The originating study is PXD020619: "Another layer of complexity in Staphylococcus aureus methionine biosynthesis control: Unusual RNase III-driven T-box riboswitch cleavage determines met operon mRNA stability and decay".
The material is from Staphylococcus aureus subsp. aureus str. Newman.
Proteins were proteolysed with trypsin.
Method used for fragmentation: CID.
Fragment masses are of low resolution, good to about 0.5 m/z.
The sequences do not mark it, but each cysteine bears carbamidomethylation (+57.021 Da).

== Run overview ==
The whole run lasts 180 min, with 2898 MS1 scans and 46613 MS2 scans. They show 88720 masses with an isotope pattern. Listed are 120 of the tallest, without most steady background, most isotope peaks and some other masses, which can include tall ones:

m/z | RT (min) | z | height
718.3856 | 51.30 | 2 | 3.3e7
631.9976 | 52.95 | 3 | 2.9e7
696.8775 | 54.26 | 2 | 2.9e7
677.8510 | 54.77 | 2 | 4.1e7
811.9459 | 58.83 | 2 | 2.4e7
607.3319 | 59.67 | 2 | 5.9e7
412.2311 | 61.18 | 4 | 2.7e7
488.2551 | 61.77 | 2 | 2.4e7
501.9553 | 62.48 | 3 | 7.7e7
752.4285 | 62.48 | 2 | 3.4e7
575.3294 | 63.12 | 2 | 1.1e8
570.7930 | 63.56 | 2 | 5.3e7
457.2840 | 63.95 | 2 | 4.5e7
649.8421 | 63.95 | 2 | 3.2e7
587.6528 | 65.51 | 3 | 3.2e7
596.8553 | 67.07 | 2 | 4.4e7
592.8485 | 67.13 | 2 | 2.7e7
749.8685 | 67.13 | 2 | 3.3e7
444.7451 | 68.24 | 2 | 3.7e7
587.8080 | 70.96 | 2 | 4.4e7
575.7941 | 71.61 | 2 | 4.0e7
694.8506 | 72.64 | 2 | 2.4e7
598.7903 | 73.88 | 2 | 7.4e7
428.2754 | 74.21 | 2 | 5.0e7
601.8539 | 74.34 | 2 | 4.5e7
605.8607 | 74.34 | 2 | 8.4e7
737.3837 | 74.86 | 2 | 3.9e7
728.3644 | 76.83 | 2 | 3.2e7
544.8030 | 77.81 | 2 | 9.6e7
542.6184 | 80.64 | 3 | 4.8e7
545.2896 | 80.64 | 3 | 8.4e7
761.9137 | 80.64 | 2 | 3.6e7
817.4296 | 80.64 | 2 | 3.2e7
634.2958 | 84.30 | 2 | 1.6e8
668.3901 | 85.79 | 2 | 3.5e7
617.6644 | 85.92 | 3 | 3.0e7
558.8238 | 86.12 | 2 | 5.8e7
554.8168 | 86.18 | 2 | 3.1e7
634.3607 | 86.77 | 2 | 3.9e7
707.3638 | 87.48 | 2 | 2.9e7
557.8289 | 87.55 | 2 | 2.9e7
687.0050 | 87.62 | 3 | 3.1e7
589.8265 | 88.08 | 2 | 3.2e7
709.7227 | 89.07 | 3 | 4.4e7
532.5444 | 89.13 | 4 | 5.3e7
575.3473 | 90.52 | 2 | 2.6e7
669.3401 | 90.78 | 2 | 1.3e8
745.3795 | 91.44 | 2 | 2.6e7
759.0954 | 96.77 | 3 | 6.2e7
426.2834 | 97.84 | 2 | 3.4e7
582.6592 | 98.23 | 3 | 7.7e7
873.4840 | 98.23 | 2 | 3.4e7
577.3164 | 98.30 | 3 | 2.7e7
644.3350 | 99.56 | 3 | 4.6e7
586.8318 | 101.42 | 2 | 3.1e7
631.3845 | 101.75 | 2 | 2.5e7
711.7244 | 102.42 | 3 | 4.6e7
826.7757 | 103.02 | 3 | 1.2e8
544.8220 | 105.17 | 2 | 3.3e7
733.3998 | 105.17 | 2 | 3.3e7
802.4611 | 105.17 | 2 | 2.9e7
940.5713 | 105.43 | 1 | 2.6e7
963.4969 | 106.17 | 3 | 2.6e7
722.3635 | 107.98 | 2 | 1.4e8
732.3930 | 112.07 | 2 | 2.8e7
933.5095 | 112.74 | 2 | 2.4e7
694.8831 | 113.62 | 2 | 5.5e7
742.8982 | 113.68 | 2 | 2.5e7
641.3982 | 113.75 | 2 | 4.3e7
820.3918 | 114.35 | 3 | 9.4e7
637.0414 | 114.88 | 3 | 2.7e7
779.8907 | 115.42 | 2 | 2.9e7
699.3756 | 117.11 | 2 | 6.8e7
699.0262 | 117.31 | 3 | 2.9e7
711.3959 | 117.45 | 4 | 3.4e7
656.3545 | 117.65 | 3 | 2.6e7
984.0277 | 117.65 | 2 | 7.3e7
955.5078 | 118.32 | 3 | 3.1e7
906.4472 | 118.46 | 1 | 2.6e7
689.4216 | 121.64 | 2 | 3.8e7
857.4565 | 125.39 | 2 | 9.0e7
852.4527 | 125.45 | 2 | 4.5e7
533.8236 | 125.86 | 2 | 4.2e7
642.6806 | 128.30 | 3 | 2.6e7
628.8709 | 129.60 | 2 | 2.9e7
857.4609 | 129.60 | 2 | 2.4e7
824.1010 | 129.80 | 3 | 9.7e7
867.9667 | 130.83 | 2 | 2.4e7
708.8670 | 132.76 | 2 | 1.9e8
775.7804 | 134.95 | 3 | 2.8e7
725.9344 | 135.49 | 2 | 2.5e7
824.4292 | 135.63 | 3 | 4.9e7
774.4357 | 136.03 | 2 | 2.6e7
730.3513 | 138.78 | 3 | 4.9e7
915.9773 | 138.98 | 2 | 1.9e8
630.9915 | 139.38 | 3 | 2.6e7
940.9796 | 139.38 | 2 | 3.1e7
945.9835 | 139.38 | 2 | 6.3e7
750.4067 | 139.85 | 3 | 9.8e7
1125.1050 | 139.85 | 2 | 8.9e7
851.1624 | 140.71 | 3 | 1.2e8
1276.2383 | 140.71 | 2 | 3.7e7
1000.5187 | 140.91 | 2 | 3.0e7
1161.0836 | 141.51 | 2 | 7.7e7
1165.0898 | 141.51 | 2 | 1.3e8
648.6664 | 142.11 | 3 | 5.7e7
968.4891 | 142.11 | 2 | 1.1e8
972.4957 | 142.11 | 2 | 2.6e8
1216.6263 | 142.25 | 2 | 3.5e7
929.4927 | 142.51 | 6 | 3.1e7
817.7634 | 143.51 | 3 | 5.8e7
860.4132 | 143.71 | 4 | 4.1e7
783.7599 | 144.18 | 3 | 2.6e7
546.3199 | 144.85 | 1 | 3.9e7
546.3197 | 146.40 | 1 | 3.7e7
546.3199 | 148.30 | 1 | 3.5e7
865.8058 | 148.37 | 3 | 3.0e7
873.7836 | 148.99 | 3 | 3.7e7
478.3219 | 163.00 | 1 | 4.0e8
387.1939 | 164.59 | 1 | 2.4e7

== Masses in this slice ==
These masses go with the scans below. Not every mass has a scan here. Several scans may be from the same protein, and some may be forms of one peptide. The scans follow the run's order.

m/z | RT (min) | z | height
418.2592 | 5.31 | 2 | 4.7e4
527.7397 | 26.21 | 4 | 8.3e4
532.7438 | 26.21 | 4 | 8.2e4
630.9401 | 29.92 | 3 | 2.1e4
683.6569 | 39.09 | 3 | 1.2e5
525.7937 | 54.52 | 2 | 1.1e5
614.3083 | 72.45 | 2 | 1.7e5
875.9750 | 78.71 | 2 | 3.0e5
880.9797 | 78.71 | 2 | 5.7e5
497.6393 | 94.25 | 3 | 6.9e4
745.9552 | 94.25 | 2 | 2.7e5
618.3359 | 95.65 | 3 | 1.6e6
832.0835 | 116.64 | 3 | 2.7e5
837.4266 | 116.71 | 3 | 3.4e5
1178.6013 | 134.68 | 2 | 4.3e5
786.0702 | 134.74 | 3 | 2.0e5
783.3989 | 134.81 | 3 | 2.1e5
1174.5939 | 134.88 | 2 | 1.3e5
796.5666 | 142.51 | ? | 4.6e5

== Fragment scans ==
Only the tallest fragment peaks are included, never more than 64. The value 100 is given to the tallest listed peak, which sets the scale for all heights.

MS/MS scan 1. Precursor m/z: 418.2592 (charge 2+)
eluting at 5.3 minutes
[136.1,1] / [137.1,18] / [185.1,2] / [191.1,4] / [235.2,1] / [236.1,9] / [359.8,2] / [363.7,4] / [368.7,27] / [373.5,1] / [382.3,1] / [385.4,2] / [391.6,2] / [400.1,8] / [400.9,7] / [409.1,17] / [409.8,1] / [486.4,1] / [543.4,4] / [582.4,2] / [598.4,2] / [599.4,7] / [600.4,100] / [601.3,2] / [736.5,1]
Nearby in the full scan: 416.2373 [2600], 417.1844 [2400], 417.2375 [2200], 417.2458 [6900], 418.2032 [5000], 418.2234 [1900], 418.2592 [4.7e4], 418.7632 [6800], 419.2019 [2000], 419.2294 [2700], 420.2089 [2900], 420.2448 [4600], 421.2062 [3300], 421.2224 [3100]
Peak identities: y5 543.4, y6 +G 600.4, y7(2+) +K[+8.0142] 368.7, b2 +VK[+8.0142] 236.1, y7-H2O(2+) 359.8, parent-H2O(2+) 409.1, y6 iso1 601.3
Suggested sequence: VK[+8.0142]GGTVTR[+10.0083]
Conf.: 99%
Protein: Large ribosomal subunit protein bL20 (rplT, A6QHL2)

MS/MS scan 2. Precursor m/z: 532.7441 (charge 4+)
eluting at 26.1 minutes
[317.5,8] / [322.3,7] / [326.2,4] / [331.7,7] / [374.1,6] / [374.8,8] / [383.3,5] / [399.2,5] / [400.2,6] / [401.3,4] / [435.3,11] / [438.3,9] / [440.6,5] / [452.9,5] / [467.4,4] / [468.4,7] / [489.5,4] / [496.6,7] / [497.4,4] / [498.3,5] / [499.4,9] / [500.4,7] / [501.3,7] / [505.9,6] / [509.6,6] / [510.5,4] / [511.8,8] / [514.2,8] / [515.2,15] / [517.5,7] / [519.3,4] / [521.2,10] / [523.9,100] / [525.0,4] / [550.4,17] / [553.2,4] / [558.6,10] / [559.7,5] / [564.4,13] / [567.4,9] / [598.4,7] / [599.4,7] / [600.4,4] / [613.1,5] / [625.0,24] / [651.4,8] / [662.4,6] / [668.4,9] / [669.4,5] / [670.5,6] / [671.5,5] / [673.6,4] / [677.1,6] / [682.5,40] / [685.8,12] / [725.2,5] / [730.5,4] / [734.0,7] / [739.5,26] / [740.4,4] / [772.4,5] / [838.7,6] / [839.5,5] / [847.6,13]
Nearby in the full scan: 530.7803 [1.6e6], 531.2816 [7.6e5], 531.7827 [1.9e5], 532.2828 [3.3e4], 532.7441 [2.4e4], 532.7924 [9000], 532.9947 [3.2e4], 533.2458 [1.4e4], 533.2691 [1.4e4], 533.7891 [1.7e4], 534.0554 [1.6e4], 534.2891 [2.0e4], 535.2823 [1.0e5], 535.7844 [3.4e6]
Peak identities: y2 +HR[+10.0083] 322.3, y3 +I 435.3, y4 +D 550.4, y5 +T 651.4, y14(3+) 564.4, b4 438.3, b6 +SH 662.4, b10(2+) 567.4, b11(2+) +D 625.0, b12(2+) +D 682.5, b13(2+) +N 739.5, b15(2+) +TD 847.6, y11-H2O(2+) 668.4
Suggested sequence: AR[+10.0083]AESHLENDDDNTDIHR[+10.0083]
Conf.: 99%
Protein: ATP synthase epsilon chain (atpC, A6QIU6)

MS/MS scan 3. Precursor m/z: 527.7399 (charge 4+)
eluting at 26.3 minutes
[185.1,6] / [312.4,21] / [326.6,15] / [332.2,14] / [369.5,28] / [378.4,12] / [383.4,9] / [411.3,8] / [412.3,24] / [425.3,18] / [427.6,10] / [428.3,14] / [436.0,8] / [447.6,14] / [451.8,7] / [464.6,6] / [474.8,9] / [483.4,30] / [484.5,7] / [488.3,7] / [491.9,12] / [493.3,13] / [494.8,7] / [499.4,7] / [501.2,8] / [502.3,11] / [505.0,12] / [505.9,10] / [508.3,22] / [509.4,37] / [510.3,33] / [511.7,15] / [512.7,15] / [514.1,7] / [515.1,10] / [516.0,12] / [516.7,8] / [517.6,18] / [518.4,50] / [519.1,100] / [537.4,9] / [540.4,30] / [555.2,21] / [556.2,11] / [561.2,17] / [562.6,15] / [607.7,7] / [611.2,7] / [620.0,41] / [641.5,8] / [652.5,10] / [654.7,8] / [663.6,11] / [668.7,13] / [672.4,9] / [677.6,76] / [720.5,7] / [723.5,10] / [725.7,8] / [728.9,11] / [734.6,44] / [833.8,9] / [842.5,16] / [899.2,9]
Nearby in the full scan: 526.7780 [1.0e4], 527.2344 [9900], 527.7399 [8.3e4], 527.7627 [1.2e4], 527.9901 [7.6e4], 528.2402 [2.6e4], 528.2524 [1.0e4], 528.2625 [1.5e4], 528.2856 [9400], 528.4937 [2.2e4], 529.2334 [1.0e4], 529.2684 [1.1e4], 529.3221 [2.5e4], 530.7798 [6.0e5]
Peak identities: y2 +HR 312.4, y3 +I 425.3, y4 +D 540.4, y5 +T 641.5, y6(2+) +N 378.4, y7(2+) +D 436.0, y8(2+) +D 493.3, y10(2+) +ND 607.7, y11(2+) +E 672.4, y12(2+) +L 728.9, y14(3+) +SH 561.2, b4 428.3, b6 +SH 652.5, b7(2+) +L 383.4, b9(2+) +EN 505.0, b10(2+) +D 562.6, b11(2+) +D 620.0, b12(2+) +D 677.6, b13(2+) +N 734.6, b15(2+) +TD 842.5, b16(2+) +I 899.2, b4-NH3 411.3
Suggested sequence: ARAESHLENDDDNTDIHR
Conf.: 99%
Protein: ATP synthase epsilon chain (atpC, A6QIU6)

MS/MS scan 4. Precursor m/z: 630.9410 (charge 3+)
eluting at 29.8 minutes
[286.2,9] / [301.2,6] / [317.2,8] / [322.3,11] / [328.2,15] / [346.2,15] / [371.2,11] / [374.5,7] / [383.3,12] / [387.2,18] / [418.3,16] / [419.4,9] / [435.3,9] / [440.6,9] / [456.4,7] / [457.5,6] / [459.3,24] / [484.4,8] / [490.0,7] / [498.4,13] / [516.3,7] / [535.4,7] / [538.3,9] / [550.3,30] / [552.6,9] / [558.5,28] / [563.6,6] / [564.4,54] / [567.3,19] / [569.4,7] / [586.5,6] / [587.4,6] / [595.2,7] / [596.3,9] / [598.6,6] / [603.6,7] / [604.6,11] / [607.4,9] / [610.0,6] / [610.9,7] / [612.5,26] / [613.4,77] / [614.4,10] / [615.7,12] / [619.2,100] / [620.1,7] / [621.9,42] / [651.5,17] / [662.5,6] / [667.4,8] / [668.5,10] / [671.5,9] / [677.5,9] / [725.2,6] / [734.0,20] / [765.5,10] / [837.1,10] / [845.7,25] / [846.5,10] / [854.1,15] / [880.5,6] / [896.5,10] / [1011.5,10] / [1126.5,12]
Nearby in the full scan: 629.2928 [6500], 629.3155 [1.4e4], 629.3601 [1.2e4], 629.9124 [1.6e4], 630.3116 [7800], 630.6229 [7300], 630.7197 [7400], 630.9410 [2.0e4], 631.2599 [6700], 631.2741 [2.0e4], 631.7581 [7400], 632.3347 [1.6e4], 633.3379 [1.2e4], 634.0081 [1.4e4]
Against scan 2, the neutral mass is about 237.15 Da lighter. The peaks in common include scan 2's y2, y3, y4 and y5.
Peak identities: y2 +HR[+10.0083] 322.3, y3 +I 435.3, y4 +D 550.3, y5 +T 651.5, y6 +N 765.5, y6(2+) 383.3, y7 +D 880.5, y8(2+) +D 498.4, y9(3+) +D 371.2, y11(2+) +EN 677.5, y12(2+) +L 734.0, y13(3+) +H 535.4, b5 538.3, b6 +E 667.4, b8 +ND 896.5, b9 +D 1011.5, b10 +D 1126.5, b12(2+) +NT 671.5, b15(2+) +DIH 854.1, y3-NH3 418.3, y14-H2O(2+) 837.1, b12-H2O(2+) 662.5
Suggested sequence: AESHLENDDDNTDIHR[+10.0083]
Conf.: 99%
Protein: ATP synthase epsilon chain (atpC, A6QIU6)

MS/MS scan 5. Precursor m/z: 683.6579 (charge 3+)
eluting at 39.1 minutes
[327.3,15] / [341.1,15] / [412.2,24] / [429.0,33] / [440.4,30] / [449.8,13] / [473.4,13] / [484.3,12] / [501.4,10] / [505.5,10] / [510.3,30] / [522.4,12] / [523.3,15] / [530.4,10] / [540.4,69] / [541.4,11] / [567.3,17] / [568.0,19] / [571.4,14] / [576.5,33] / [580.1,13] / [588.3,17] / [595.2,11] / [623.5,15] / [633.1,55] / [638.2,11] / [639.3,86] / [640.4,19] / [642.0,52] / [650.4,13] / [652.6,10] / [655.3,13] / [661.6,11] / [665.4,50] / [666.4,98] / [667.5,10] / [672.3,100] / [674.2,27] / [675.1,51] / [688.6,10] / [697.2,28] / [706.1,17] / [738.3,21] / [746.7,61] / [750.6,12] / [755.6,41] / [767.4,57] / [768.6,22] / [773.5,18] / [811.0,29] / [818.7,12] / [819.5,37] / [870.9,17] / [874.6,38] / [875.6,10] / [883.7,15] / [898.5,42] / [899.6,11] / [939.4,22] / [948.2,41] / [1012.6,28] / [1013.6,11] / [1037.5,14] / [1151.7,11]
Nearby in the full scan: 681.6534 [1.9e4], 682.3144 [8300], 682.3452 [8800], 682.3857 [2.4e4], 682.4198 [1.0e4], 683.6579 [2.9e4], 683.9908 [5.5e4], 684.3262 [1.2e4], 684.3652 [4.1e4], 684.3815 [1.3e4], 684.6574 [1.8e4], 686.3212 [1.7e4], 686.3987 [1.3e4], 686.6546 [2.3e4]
Peak identities: y3 +QEK[+8.0142] 412.2, y4 +Q 540.4, y5 +V 639.3, y6 +Q 767.4, y7 +M 898.5, y7(2+) 449.8, y8 +N 1012.6, y9(2+) +Y 588.3, b4 530.4, b7 +TAA 773.5, b9 +TY 1037.5, b10 +N 1151.7, b10(2+) 576.5, b11(2+) +M 642.0, b12(2+) +Q 706.1, b13(2+) +V 755.6, b14(2+) +Q 819.5, b15(2+) +Q 883.7, b16(2+) +E 948.2, y4-NH3 523.3, b9-H2O(2+) 510.3, b10-H2O(2+) 567.3, b15-H2O(2+) or b8 874.6, y4 iso1 541.4, y5 iso1 640.4, y6 iso1 768.6, y7 iso1 899.6, y8 iso1 1013.6
Suggested sequence: YQHTTAATYNMQVQQEK[+8.0142]
Conf.: 99%
Protein: Oligopeptidase F (pepF, A0A0H3KGB8)

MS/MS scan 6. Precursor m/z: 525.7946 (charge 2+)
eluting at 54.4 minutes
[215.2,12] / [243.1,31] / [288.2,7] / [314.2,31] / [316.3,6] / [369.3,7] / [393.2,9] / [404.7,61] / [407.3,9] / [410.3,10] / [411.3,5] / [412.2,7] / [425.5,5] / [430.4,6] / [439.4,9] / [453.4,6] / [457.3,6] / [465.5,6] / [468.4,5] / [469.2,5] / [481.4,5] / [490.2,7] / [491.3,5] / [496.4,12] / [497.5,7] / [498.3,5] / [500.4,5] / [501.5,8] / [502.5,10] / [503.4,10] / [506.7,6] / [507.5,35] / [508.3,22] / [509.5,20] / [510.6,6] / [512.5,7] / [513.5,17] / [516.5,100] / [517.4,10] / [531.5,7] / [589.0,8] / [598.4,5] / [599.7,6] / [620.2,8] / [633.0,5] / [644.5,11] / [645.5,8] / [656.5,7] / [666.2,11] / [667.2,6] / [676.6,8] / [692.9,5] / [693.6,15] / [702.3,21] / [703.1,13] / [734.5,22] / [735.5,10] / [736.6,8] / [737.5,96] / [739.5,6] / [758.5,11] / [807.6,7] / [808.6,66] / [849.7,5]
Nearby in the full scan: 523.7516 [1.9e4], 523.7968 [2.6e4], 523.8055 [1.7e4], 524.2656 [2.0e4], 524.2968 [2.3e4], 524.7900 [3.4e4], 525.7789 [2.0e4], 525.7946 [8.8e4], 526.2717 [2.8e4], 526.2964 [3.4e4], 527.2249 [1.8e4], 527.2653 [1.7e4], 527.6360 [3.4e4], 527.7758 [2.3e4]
Peak identities: y4 430.4, y7 +PIP 737.5, y8 +A 808.6, y8(2+) 404.7, b2 +IE 243.1, b3 +A 314.2, y4-H2O 412.2, b4-H2O 393.2, a2 215.2, parent-H2O(2+) 516.5
Suggested sequence: IEAPIPGTSR[+10.0083]
Conf.: 99%
Protein: FtsK/SpoIIIE (DNA translocase stage III) family protein (NWMN_1634, A0A0H3K908)

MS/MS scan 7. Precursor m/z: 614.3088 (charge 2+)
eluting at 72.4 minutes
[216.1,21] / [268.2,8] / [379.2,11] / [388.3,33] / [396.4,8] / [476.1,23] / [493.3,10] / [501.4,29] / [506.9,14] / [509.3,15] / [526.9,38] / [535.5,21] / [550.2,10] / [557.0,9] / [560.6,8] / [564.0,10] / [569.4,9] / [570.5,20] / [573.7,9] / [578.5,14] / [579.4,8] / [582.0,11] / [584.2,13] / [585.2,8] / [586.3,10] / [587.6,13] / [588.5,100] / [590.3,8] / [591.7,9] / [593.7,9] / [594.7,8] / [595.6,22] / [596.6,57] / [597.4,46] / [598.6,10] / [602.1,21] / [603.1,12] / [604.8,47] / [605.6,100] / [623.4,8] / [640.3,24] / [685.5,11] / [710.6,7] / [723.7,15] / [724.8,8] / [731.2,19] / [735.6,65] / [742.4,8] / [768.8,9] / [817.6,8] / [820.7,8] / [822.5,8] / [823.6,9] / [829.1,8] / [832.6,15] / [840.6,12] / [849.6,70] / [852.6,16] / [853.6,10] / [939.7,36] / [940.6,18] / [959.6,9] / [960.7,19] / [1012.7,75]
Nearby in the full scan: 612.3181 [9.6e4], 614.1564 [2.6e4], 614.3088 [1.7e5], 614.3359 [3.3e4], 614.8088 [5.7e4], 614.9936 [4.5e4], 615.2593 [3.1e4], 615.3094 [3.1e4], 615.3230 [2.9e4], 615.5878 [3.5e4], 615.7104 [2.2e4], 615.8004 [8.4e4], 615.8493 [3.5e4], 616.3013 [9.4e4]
Peak identities: y3 +NVR 388.3, y4 +I 501.4, y5 +S 588.5, y6 +F 735.6, y7 +N 849.6, y8 +Y 1012.7, y8(2+) 506.9, y9(2+) +N 564.0, b2 +TN 216.1, b3 +Y 379.2, b4 +N 493.3, b5 +F 640.3, b7 +SI 840.6, y5-H2O 570.5, b5-NH3 623.4, b6-NH3 710.6, b7-H2O 822.5, parent-H2O(2+) 605.6
Suggested sequence: TNYNFSINVR
Conf.: 99%
Protein: Uncharacterized protein (CNH36_10560, A0AAP2JV11)

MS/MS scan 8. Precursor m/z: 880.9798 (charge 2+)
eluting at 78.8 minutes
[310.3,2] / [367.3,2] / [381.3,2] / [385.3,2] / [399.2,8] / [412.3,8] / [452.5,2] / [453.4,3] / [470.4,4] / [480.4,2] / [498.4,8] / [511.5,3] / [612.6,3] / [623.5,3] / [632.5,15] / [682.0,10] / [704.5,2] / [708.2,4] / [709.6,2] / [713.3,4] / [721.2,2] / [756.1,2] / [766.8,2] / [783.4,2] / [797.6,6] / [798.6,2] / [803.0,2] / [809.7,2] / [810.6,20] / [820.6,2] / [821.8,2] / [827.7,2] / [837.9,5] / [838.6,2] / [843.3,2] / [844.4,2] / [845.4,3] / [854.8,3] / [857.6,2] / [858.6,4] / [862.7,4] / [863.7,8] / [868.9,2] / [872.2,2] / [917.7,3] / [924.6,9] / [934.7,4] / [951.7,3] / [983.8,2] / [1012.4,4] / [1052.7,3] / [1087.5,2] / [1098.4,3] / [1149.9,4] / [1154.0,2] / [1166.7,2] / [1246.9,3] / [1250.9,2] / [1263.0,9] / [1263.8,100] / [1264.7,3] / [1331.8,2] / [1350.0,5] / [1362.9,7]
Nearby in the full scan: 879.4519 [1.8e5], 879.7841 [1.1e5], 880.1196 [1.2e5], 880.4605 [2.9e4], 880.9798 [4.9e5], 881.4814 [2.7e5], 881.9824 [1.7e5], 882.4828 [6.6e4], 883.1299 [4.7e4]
Peak identities: y3 +NLR[+10.0083] 412.3, y4 +V 511.5, y5 +T 612.6, y7 +PT 810.6, y8 +N 924.6, y9 +Q 1052.7, y11 +PN 1263.8, y11(2+) 632.5, y12 +V 1362.9, y12(2+) 682.0, b4 399.2, b5 +V 498.4, b9 951.7, b12 +PTT 1250.9, b13 +V 1350.0, y11-NH3 1246.9, b9-NH3 934.7, a5 470.4, y11 iso1 1264.7
Suggested sequence: VGIEVPNQNPTTVNLR[+10.0083]
Conf.: 99%
Protein: FtsK/SpoIIIE (DNA translocase stage III) family protein (NWMN_1634, A0A0H3K908)

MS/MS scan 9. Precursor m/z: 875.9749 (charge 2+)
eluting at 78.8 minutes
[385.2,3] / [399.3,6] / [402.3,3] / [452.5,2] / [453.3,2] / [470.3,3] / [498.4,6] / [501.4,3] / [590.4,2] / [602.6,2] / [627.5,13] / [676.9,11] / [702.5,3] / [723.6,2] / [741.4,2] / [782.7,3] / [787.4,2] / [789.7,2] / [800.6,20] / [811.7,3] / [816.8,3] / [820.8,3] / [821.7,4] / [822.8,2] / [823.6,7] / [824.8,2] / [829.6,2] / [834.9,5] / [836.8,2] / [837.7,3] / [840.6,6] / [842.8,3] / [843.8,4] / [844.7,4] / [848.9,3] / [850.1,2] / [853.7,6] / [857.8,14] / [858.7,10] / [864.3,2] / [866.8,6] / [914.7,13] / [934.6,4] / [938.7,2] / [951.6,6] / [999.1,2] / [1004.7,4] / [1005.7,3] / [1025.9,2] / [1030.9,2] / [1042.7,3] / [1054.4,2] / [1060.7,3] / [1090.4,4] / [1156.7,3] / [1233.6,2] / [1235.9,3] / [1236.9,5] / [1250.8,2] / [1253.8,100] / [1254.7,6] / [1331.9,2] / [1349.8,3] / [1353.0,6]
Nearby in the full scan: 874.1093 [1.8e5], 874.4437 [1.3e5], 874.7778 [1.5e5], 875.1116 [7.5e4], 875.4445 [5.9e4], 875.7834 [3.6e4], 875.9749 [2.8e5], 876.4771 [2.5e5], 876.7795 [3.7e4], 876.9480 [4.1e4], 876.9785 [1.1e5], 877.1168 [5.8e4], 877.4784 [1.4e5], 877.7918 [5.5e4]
Compared with scan 8, the neutral mass is about 10.01 Da lighter. Recurring here: that scan's b4, b5, b9, b12 and b13. Shifted by that mass: that scan's y3 to 402.3, y4 to 501.4, y7 to 800.6, y8 to 914.7, y9 to 1042.7.
Peak identities: y3 +NLR 402.3, y4 +V 501.4, y7 +PTT 800.6, y8 +N 914.7, y9 +Q 1042.7, y10 +N 1156.7, y11 +P 1253.8, y11(2+) 627.5, y12 +V 1353.0, y12(2+) 676.9, b4 399.3, b5 +V 498.4, b9 951.6, b12 +PTT 1250.8, b13 +V 1349.8, y7-H2O 782.7, b9-NH3 934.6, b13-H2O 1331.9, y11 iso1 1254.7
Suggested sequence: VGIEVPNQNPTTVNLR
Conf.: 99%
Protein: FtsK/SpoIIIE (DNA translocase stage III) family protein (NWMN_1634, A0A0H3K908)

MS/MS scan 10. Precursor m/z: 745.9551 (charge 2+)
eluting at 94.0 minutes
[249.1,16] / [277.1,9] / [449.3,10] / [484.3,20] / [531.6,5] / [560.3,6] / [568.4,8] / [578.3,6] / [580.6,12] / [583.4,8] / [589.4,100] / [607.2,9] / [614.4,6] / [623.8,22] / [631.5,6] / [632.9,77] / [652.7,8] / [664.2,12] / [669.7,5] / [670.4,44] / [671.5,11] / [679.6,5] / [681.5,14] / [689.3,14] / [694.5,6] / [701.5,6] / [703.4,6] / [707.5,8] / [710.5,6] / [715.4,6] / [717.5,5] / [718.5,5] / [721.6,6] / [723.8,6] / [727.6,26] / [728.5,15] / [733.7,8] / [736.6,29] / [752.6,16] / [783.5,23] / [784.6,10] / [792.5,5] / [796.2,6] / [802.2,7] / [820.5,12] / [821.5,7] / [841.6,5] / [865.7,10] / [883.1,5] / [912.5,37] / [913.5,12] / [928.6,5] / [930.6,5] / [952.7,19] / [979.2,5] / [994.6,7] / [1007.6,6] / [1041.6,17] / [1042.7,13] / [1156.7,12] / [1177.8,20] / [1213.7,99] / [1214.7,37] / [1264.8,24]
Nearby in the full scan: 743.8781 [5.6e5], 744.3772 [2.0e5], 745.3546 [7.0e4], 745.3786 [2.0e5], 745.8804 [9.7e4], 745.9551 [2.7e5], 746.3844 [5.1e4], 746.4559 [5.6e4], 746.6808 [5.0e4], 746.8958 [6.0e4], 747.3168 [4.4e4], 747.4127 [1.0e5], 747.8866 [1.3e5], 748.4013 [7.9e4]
Peak identities: y6 568.4, y7 +I 681.5, y8 +A 752.6, y9 +I 865.7, y10 +S 952.7, y12 +PQ 1177.8, y12(2+) 589.4, y13 +S 1264.8, y13(2+) 632.9, b10 994.6, y12-H2O(2+) 580.6, b7-H2O 721.6, b8-H2O 792.5
Suggested sequence: LISPQSIAIATAAVK[+8.0142]
Conf.: 99%
Protein: L-lactate permease (NWMN_2268, A0A0H3KII2)

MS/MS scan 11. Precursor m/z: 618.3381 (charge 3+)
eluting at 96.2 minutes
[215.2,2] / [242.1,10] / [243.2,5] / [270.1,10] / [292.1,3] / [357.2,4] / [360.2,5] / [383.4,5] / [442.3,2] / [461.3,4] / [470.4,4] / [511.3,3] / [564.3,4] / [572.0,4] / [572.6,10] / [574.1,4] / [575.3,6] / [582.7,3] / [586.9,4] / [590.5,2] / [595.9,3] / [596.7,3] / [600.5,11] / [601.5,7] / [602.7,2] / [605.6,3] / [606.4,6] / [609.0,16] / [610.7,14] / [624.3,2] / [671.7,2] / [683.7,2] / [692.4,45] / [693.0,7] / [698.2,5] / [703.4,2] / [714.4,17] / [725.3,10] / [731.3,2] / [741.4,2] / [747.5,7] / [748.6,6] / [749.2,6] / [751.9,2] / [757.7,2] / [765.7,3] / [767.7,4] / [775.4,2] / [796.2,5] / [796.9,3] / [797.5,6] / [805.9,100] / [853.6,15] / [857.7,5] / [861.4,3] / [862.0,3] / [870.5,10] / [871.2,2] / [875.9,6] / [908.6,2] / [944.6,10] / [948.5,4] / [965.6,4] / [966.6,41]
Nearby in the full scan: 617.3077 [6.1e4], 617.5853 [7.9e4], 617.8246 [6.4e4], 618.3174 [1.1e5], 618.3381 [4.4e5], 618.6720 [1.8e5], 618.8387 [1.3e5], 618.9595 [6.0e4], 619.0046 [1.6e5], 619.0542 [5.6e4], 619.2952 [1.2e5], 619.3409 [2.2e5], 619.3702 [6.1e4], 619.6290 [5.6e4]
Peak identities: y10(2+) 610.7, y11(2+) +Y 692.4, y13(2+) +NI 805.9, y14(2+) +E 870.5, b3 +IEN 357.2, b4 +I 470.4, a2 215.2
Suggested sequence: IENIYASQIVEEIR[+10.0083]R[+10.0083]
Conf.: 90%
Protein: FtsK/SpoIIIE (DNA translocase stage III) family protein (NWMN_1634, A0A0H3K908)

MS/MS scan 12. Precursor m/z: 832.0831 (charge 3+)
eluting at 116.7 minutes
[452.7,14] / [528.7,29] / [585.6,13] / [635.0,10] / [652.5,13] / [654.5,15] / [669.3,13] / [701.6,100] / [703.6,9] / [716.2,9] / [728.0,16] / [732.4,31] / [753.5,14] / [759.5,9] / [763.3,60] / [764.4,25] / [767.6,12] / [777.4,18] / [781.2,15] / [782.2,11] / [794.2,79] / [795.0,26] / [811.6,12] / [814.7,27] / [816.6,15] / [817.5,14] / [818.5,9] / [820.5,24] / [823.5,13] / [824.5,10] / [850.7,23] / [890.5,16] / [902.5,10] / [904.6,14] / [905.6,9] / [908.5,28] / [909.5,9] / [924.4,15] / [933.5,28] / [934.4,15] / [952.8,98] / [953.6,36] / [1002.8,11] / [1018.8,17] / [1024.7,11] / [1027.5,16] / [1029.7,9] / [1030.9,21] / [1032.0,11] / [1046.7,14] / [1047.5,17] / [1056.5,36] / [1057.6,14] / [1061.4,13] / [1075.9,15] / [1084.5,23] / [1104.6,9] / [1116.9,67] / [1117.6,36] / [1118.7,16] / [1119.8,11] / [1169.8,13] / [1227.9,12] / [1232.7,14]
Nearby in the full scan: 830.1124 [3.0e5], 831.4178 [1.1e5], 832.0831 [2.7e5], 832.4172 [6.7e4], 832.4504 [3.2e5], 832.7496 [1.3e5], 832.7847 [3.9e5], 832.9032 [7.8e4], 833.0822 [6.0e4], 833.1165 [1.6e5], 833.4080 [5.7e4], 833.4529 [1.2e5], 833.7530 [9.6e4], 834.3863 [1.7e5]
Peak identities: y7 763.3, y9 +VA 933.5, y10 +I 1046.7, y12 +GE 1232.7, y15(2+) +PEK 794.2, y16(2+) +I 850.7, y18(2+) +GF 952.8, y20(2+) +GV 1030.9, y22(2+) +GD 1116.9, b9 908.5, b8-H2O 777.4, y7 iso1 764.4, b9 iso1 909.5, y9 iso1 934.4
Suggested sequence: MMGDGVGFIPEKGEIVAPFDGTVK
Conf.: 90%
Protein: PTS system glucoside-specific EIICBA component (glcB, A6QK27)

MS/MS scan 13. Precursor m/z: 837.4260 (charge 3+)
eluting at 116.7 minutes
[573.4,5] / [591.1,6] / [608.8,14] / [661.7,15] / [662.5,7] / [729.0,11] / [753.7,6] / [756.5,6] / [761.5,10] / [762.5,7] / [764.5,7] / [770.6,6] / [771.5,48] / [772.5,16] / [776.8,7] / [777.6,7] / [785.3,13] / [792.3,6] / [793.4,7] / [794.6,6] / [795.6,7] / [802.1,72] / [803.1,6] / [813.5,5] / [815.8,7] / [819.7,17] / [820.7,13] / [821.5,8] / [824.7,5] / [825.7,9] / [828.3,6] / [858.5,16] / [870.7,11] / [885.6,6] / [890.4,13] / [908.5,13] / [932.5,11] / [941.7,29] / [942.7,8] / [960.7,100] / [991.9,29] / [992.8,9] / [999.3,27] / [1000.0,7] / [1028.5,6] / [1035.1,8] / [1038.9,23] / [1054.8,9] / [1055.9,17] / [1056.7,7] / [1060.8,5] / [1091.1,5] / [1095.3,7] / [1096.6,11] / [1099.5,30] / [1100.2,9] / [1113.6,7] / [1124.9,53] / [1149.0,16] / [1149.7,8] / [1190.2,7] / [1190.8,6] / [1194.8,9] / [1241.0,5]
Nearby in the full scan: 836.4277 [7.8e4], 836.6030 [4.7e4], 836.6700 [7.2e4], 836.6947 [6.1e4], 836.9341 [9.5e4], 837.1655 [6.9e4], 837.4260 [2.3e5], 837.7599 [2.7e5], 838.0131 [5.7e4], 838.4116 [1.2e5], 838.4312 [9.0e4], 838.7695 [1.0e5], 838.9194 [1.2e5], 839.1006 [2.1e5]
Compared with scan 12, this peptide measures about 16.03 Da heavier. Recurring here: that scan's b9. Shifted by that mass, divided by the ion's charge: scan 12's y15(2+) to 802.1, y16(2+) to 858.5, y18(2+) to 960.7, y20(2+) to 1038.9, y22(2+) to 1124.9.
Peak identities: y7 771.5, y9 +VA 941.7, y10 +I 1054.8, y15(2+) 802.1, y16(2+) +I 858.5, y17(2+) +F 932.5, y18(2+) +G 960.7, y20(2+) +GV 1038.9, y21(2+) +D 1096.6, y22(2+) +G 1124.9, y23(2+) +M 1190.2, b9 908.5, b14(2+) 729.0, b17(2+) +IVA 870.7, y7 iso1 772.5, y9 iso1 942.7
Suggested sequence: MMGDGVGFIPEK[+8.0142]GEIVAPFDGTVK[+8.0142]
Conf.: 99%
Protein: PTS system glucoside-specific EIICBA component (glcB, A6QK27)

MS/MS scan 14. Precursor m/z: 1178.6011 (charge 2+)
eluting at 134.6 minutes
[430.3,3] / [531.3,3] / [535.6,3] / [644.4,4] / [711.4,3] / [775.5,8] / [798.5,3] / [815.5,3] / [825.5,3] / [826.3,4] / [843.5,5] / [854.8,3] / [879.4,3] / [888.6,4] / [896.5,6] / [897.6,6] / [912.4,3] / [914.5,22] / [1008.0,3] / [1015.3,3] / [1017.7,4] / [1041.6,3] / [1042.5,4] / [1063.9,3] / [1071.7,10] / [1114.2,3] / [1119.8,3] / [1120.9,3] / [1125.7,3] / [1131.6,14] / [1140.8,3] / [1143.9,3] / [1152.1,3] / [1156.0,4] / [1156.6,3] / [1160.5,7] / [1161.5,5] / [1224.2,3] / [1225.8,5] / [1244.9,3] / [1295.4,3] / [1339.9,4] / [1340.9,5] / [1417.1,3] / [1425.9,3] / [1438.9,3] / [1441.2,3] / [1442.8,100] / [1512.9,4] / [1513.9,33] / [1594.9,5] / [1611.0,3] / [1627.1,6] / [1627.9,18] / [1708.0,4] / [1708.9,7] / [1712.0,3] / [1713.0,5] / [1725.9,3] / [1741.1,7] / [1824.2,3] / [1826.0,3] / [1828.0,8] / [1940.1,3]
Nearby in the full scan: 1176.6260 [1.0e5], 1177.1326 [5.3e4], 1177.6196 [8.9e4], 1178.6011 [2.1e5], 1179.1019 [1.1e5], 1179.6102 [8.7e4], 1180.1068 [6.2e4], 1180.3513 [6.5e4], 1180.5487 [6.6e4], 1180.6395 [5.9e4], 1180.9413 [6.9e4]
Peak identities: y4 531.3, y5 +L 644.4, y6 +M 775.5, y7 +I 888.6, y8 +E 1017.7, y9 +N 1131.6, y10 +L 1244.9, y12 +PT 1442.8, y13 +A 1513.9, y14 +N 1627.9, y15 +L 1741.1, y16 +S 1828.0, y19(2+) +QGE 1071.7, b8 843.5, b9 +A 914.5, b12 +PTL 1225.8, b16 1713.0, b17 +L 1826.0, y12-NH3 1425.9, b7-H2O 711.4, b8-H2O 825.5, b9-H2O 896.5, b9-NH3 897.6, a8 815.5
Suggested sequence: VDQGESLNAPTLNEIMLNVYK[+8.0142]
Conf.: 99%
Protein: Oligopeptidase F (pepF, A0A0H3KGB8)

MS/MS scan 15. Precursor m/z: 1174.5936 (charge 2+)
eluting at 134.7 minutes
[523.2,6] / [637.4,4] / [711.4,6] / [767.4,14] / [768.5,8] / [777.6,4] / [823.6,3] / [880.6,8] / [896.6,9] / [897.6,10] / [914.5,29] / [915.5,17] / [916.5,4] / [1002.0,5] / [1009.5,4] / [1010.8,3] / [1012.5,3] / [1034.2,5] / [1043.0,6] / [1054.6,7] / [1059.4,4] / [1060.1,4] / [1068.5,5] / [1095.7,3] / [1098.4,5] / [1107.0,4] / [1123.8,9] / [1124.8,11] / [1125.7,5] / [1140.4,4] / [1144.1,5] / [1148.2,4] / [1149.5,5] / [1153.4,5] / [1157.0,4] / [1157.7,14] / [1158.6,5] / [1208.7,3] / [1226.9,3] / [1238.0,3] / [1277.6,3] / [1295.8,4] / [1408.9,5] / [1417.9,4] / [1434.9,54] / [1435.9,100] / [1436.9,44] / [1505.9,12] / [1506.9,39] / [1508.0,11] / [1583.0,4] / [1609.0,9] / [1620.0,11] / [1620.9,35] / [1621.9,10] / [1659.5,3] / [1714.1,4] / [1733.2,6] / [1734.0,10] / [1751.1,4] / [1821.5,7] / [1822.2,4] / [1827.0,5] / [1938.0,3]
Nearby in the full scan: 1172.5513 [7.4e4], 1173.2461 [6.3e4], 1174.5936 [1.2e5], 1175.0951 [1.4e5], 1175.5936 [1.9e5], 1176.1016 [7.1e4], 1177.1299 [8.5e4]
Compared with scan 14, this peptide measures about 8.02 Da lighter. Recurring here: scan 14's b9. Moved by the same mass: scan 14's y4 to 523.2, y6 to 767.4, y7 to 880.6, y8 to 1009.5, y9 to 1123.8.
Peak identities: y4 523.2, y6 +ML 767.4, y7 +I 880.6, y8 +E 1009.5, y9 +N 1123.8, y12 +PTL 1434.9, y13 +A 1505.9, y14 +N 1620.0, y15 +L 1733.2, b9 914.5, y12-NH3 1417.9, b7-H2O 711.4, b9-H2O 896.6, b9-NH3 897.6, b11-NH3 1095.7, b12-NH3 1208.7, y6 iso1 768.5, b9 iso1 915.5
Suggested sequence: VDQGESLNAPTLNEIMLNVYK
Conf.: 99%
Protein: Oligopeptidase F (pepF, A0A0H3KGB8)

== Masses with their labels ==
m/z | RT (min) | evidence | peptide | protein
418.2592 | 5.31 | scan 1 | VK[+8.0142]GGTVTR[+10.0083] | rplT
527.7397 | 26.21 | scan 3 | ARAESHLENDDDNTDIHR | atpC
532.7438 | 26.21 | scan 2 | AR[+10.0083]AESHLENDDDNTDIHR[+10.0083] | atpC
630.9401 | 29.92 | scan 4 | AESHLENDDDNTDIHR[+10.0083] | atpC
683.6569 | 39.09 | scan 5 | YQHTTAATYNMQVQQEK[+8.0142] | pepF
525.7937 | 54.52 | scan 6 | IEAPIPGTSR[+10.0083] | FtsK/SpoIIIE (DNA translocase stage III) family protein (A0A0H3K908)
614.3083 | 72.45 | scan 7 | TNYNFSINVR | Uncharacterized protein (A0AAP2JV11)
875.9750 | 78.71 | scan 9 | VGIEVPNQNPTTVNLR | FtsK/SpoIIIE (DNA translocase stage III) family protein (A0A0H3K908)
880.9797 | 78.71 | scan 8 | VGIEVPNQNPTTVNLR[+10.0083] | FtsK/SpoIIIE (DNA translocase stage III) family protein (A0A0H3K908)
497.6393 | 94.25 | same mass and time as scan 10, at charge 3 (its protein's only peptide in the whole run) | LISPQSIAIATAAVK[+8.0142] | L-lactate permease (A0A0H3KII2) (rests on one peptide)
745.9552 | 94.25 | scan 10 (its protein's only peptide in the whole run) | LISPQSIAIATAAVK[+8.0142] | L-lactate permease (A0A0H3KII2) (rests on one peptide)
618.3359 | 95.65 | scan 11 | IENIYASQIVEEIR[+10.0083]R[+10.0083] | FtsK/SpoIIIE (DNA translocase stage III) family protein (A0A0H3K908)
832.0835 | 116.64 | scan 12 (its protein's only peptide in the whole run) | MMGDGVGFIPEKGEIVAPFDGTVK | glcB (rests on one peptide)
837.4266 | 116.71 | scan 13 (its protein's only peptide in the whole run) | MMGDGVGFIPEK[+8.0142]GEIVAPFDGTVK[+8.0142] | glcB (rests on one peptide)
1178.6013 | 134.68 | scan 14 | VDQGESLNAPTLNEIMLNVYK[+8.0142] | pepF
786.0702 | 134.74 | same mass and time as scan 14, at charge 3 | VDQGESLNAPTLNEIMLNVYK[+8.0142] | pepF
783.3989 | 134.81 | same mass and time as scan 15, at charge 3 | VDQGESLNAPTLNEIMLNVYK | pepF
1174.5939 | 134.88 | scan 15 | VDQGESLNAPTLNEIMLNVYK | pepF
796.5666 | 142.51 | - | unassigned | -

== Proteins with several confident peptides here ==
- Scans 2, 3 and 4: 2 peptides of ATP synthase epsilon chain (atpC, A6QIU6). These scans cover residues 99-116 of its 134 residues.
- Scans 5, 14 and 15: 2 peptides of Oligopeptidase F (pepF, A0A0H3KGB8). These scans cover residues 224-240 and 472-492 of its 604 residues.
- Scans 6, 8, 9 and 11: 3 peptides of FtsK/SpoIIIE (DNA translocase stage III) family protein (NWMN_1634, A0A0H3K908). These scans cover residues 277-291 and 898-923 of its 1274 residues.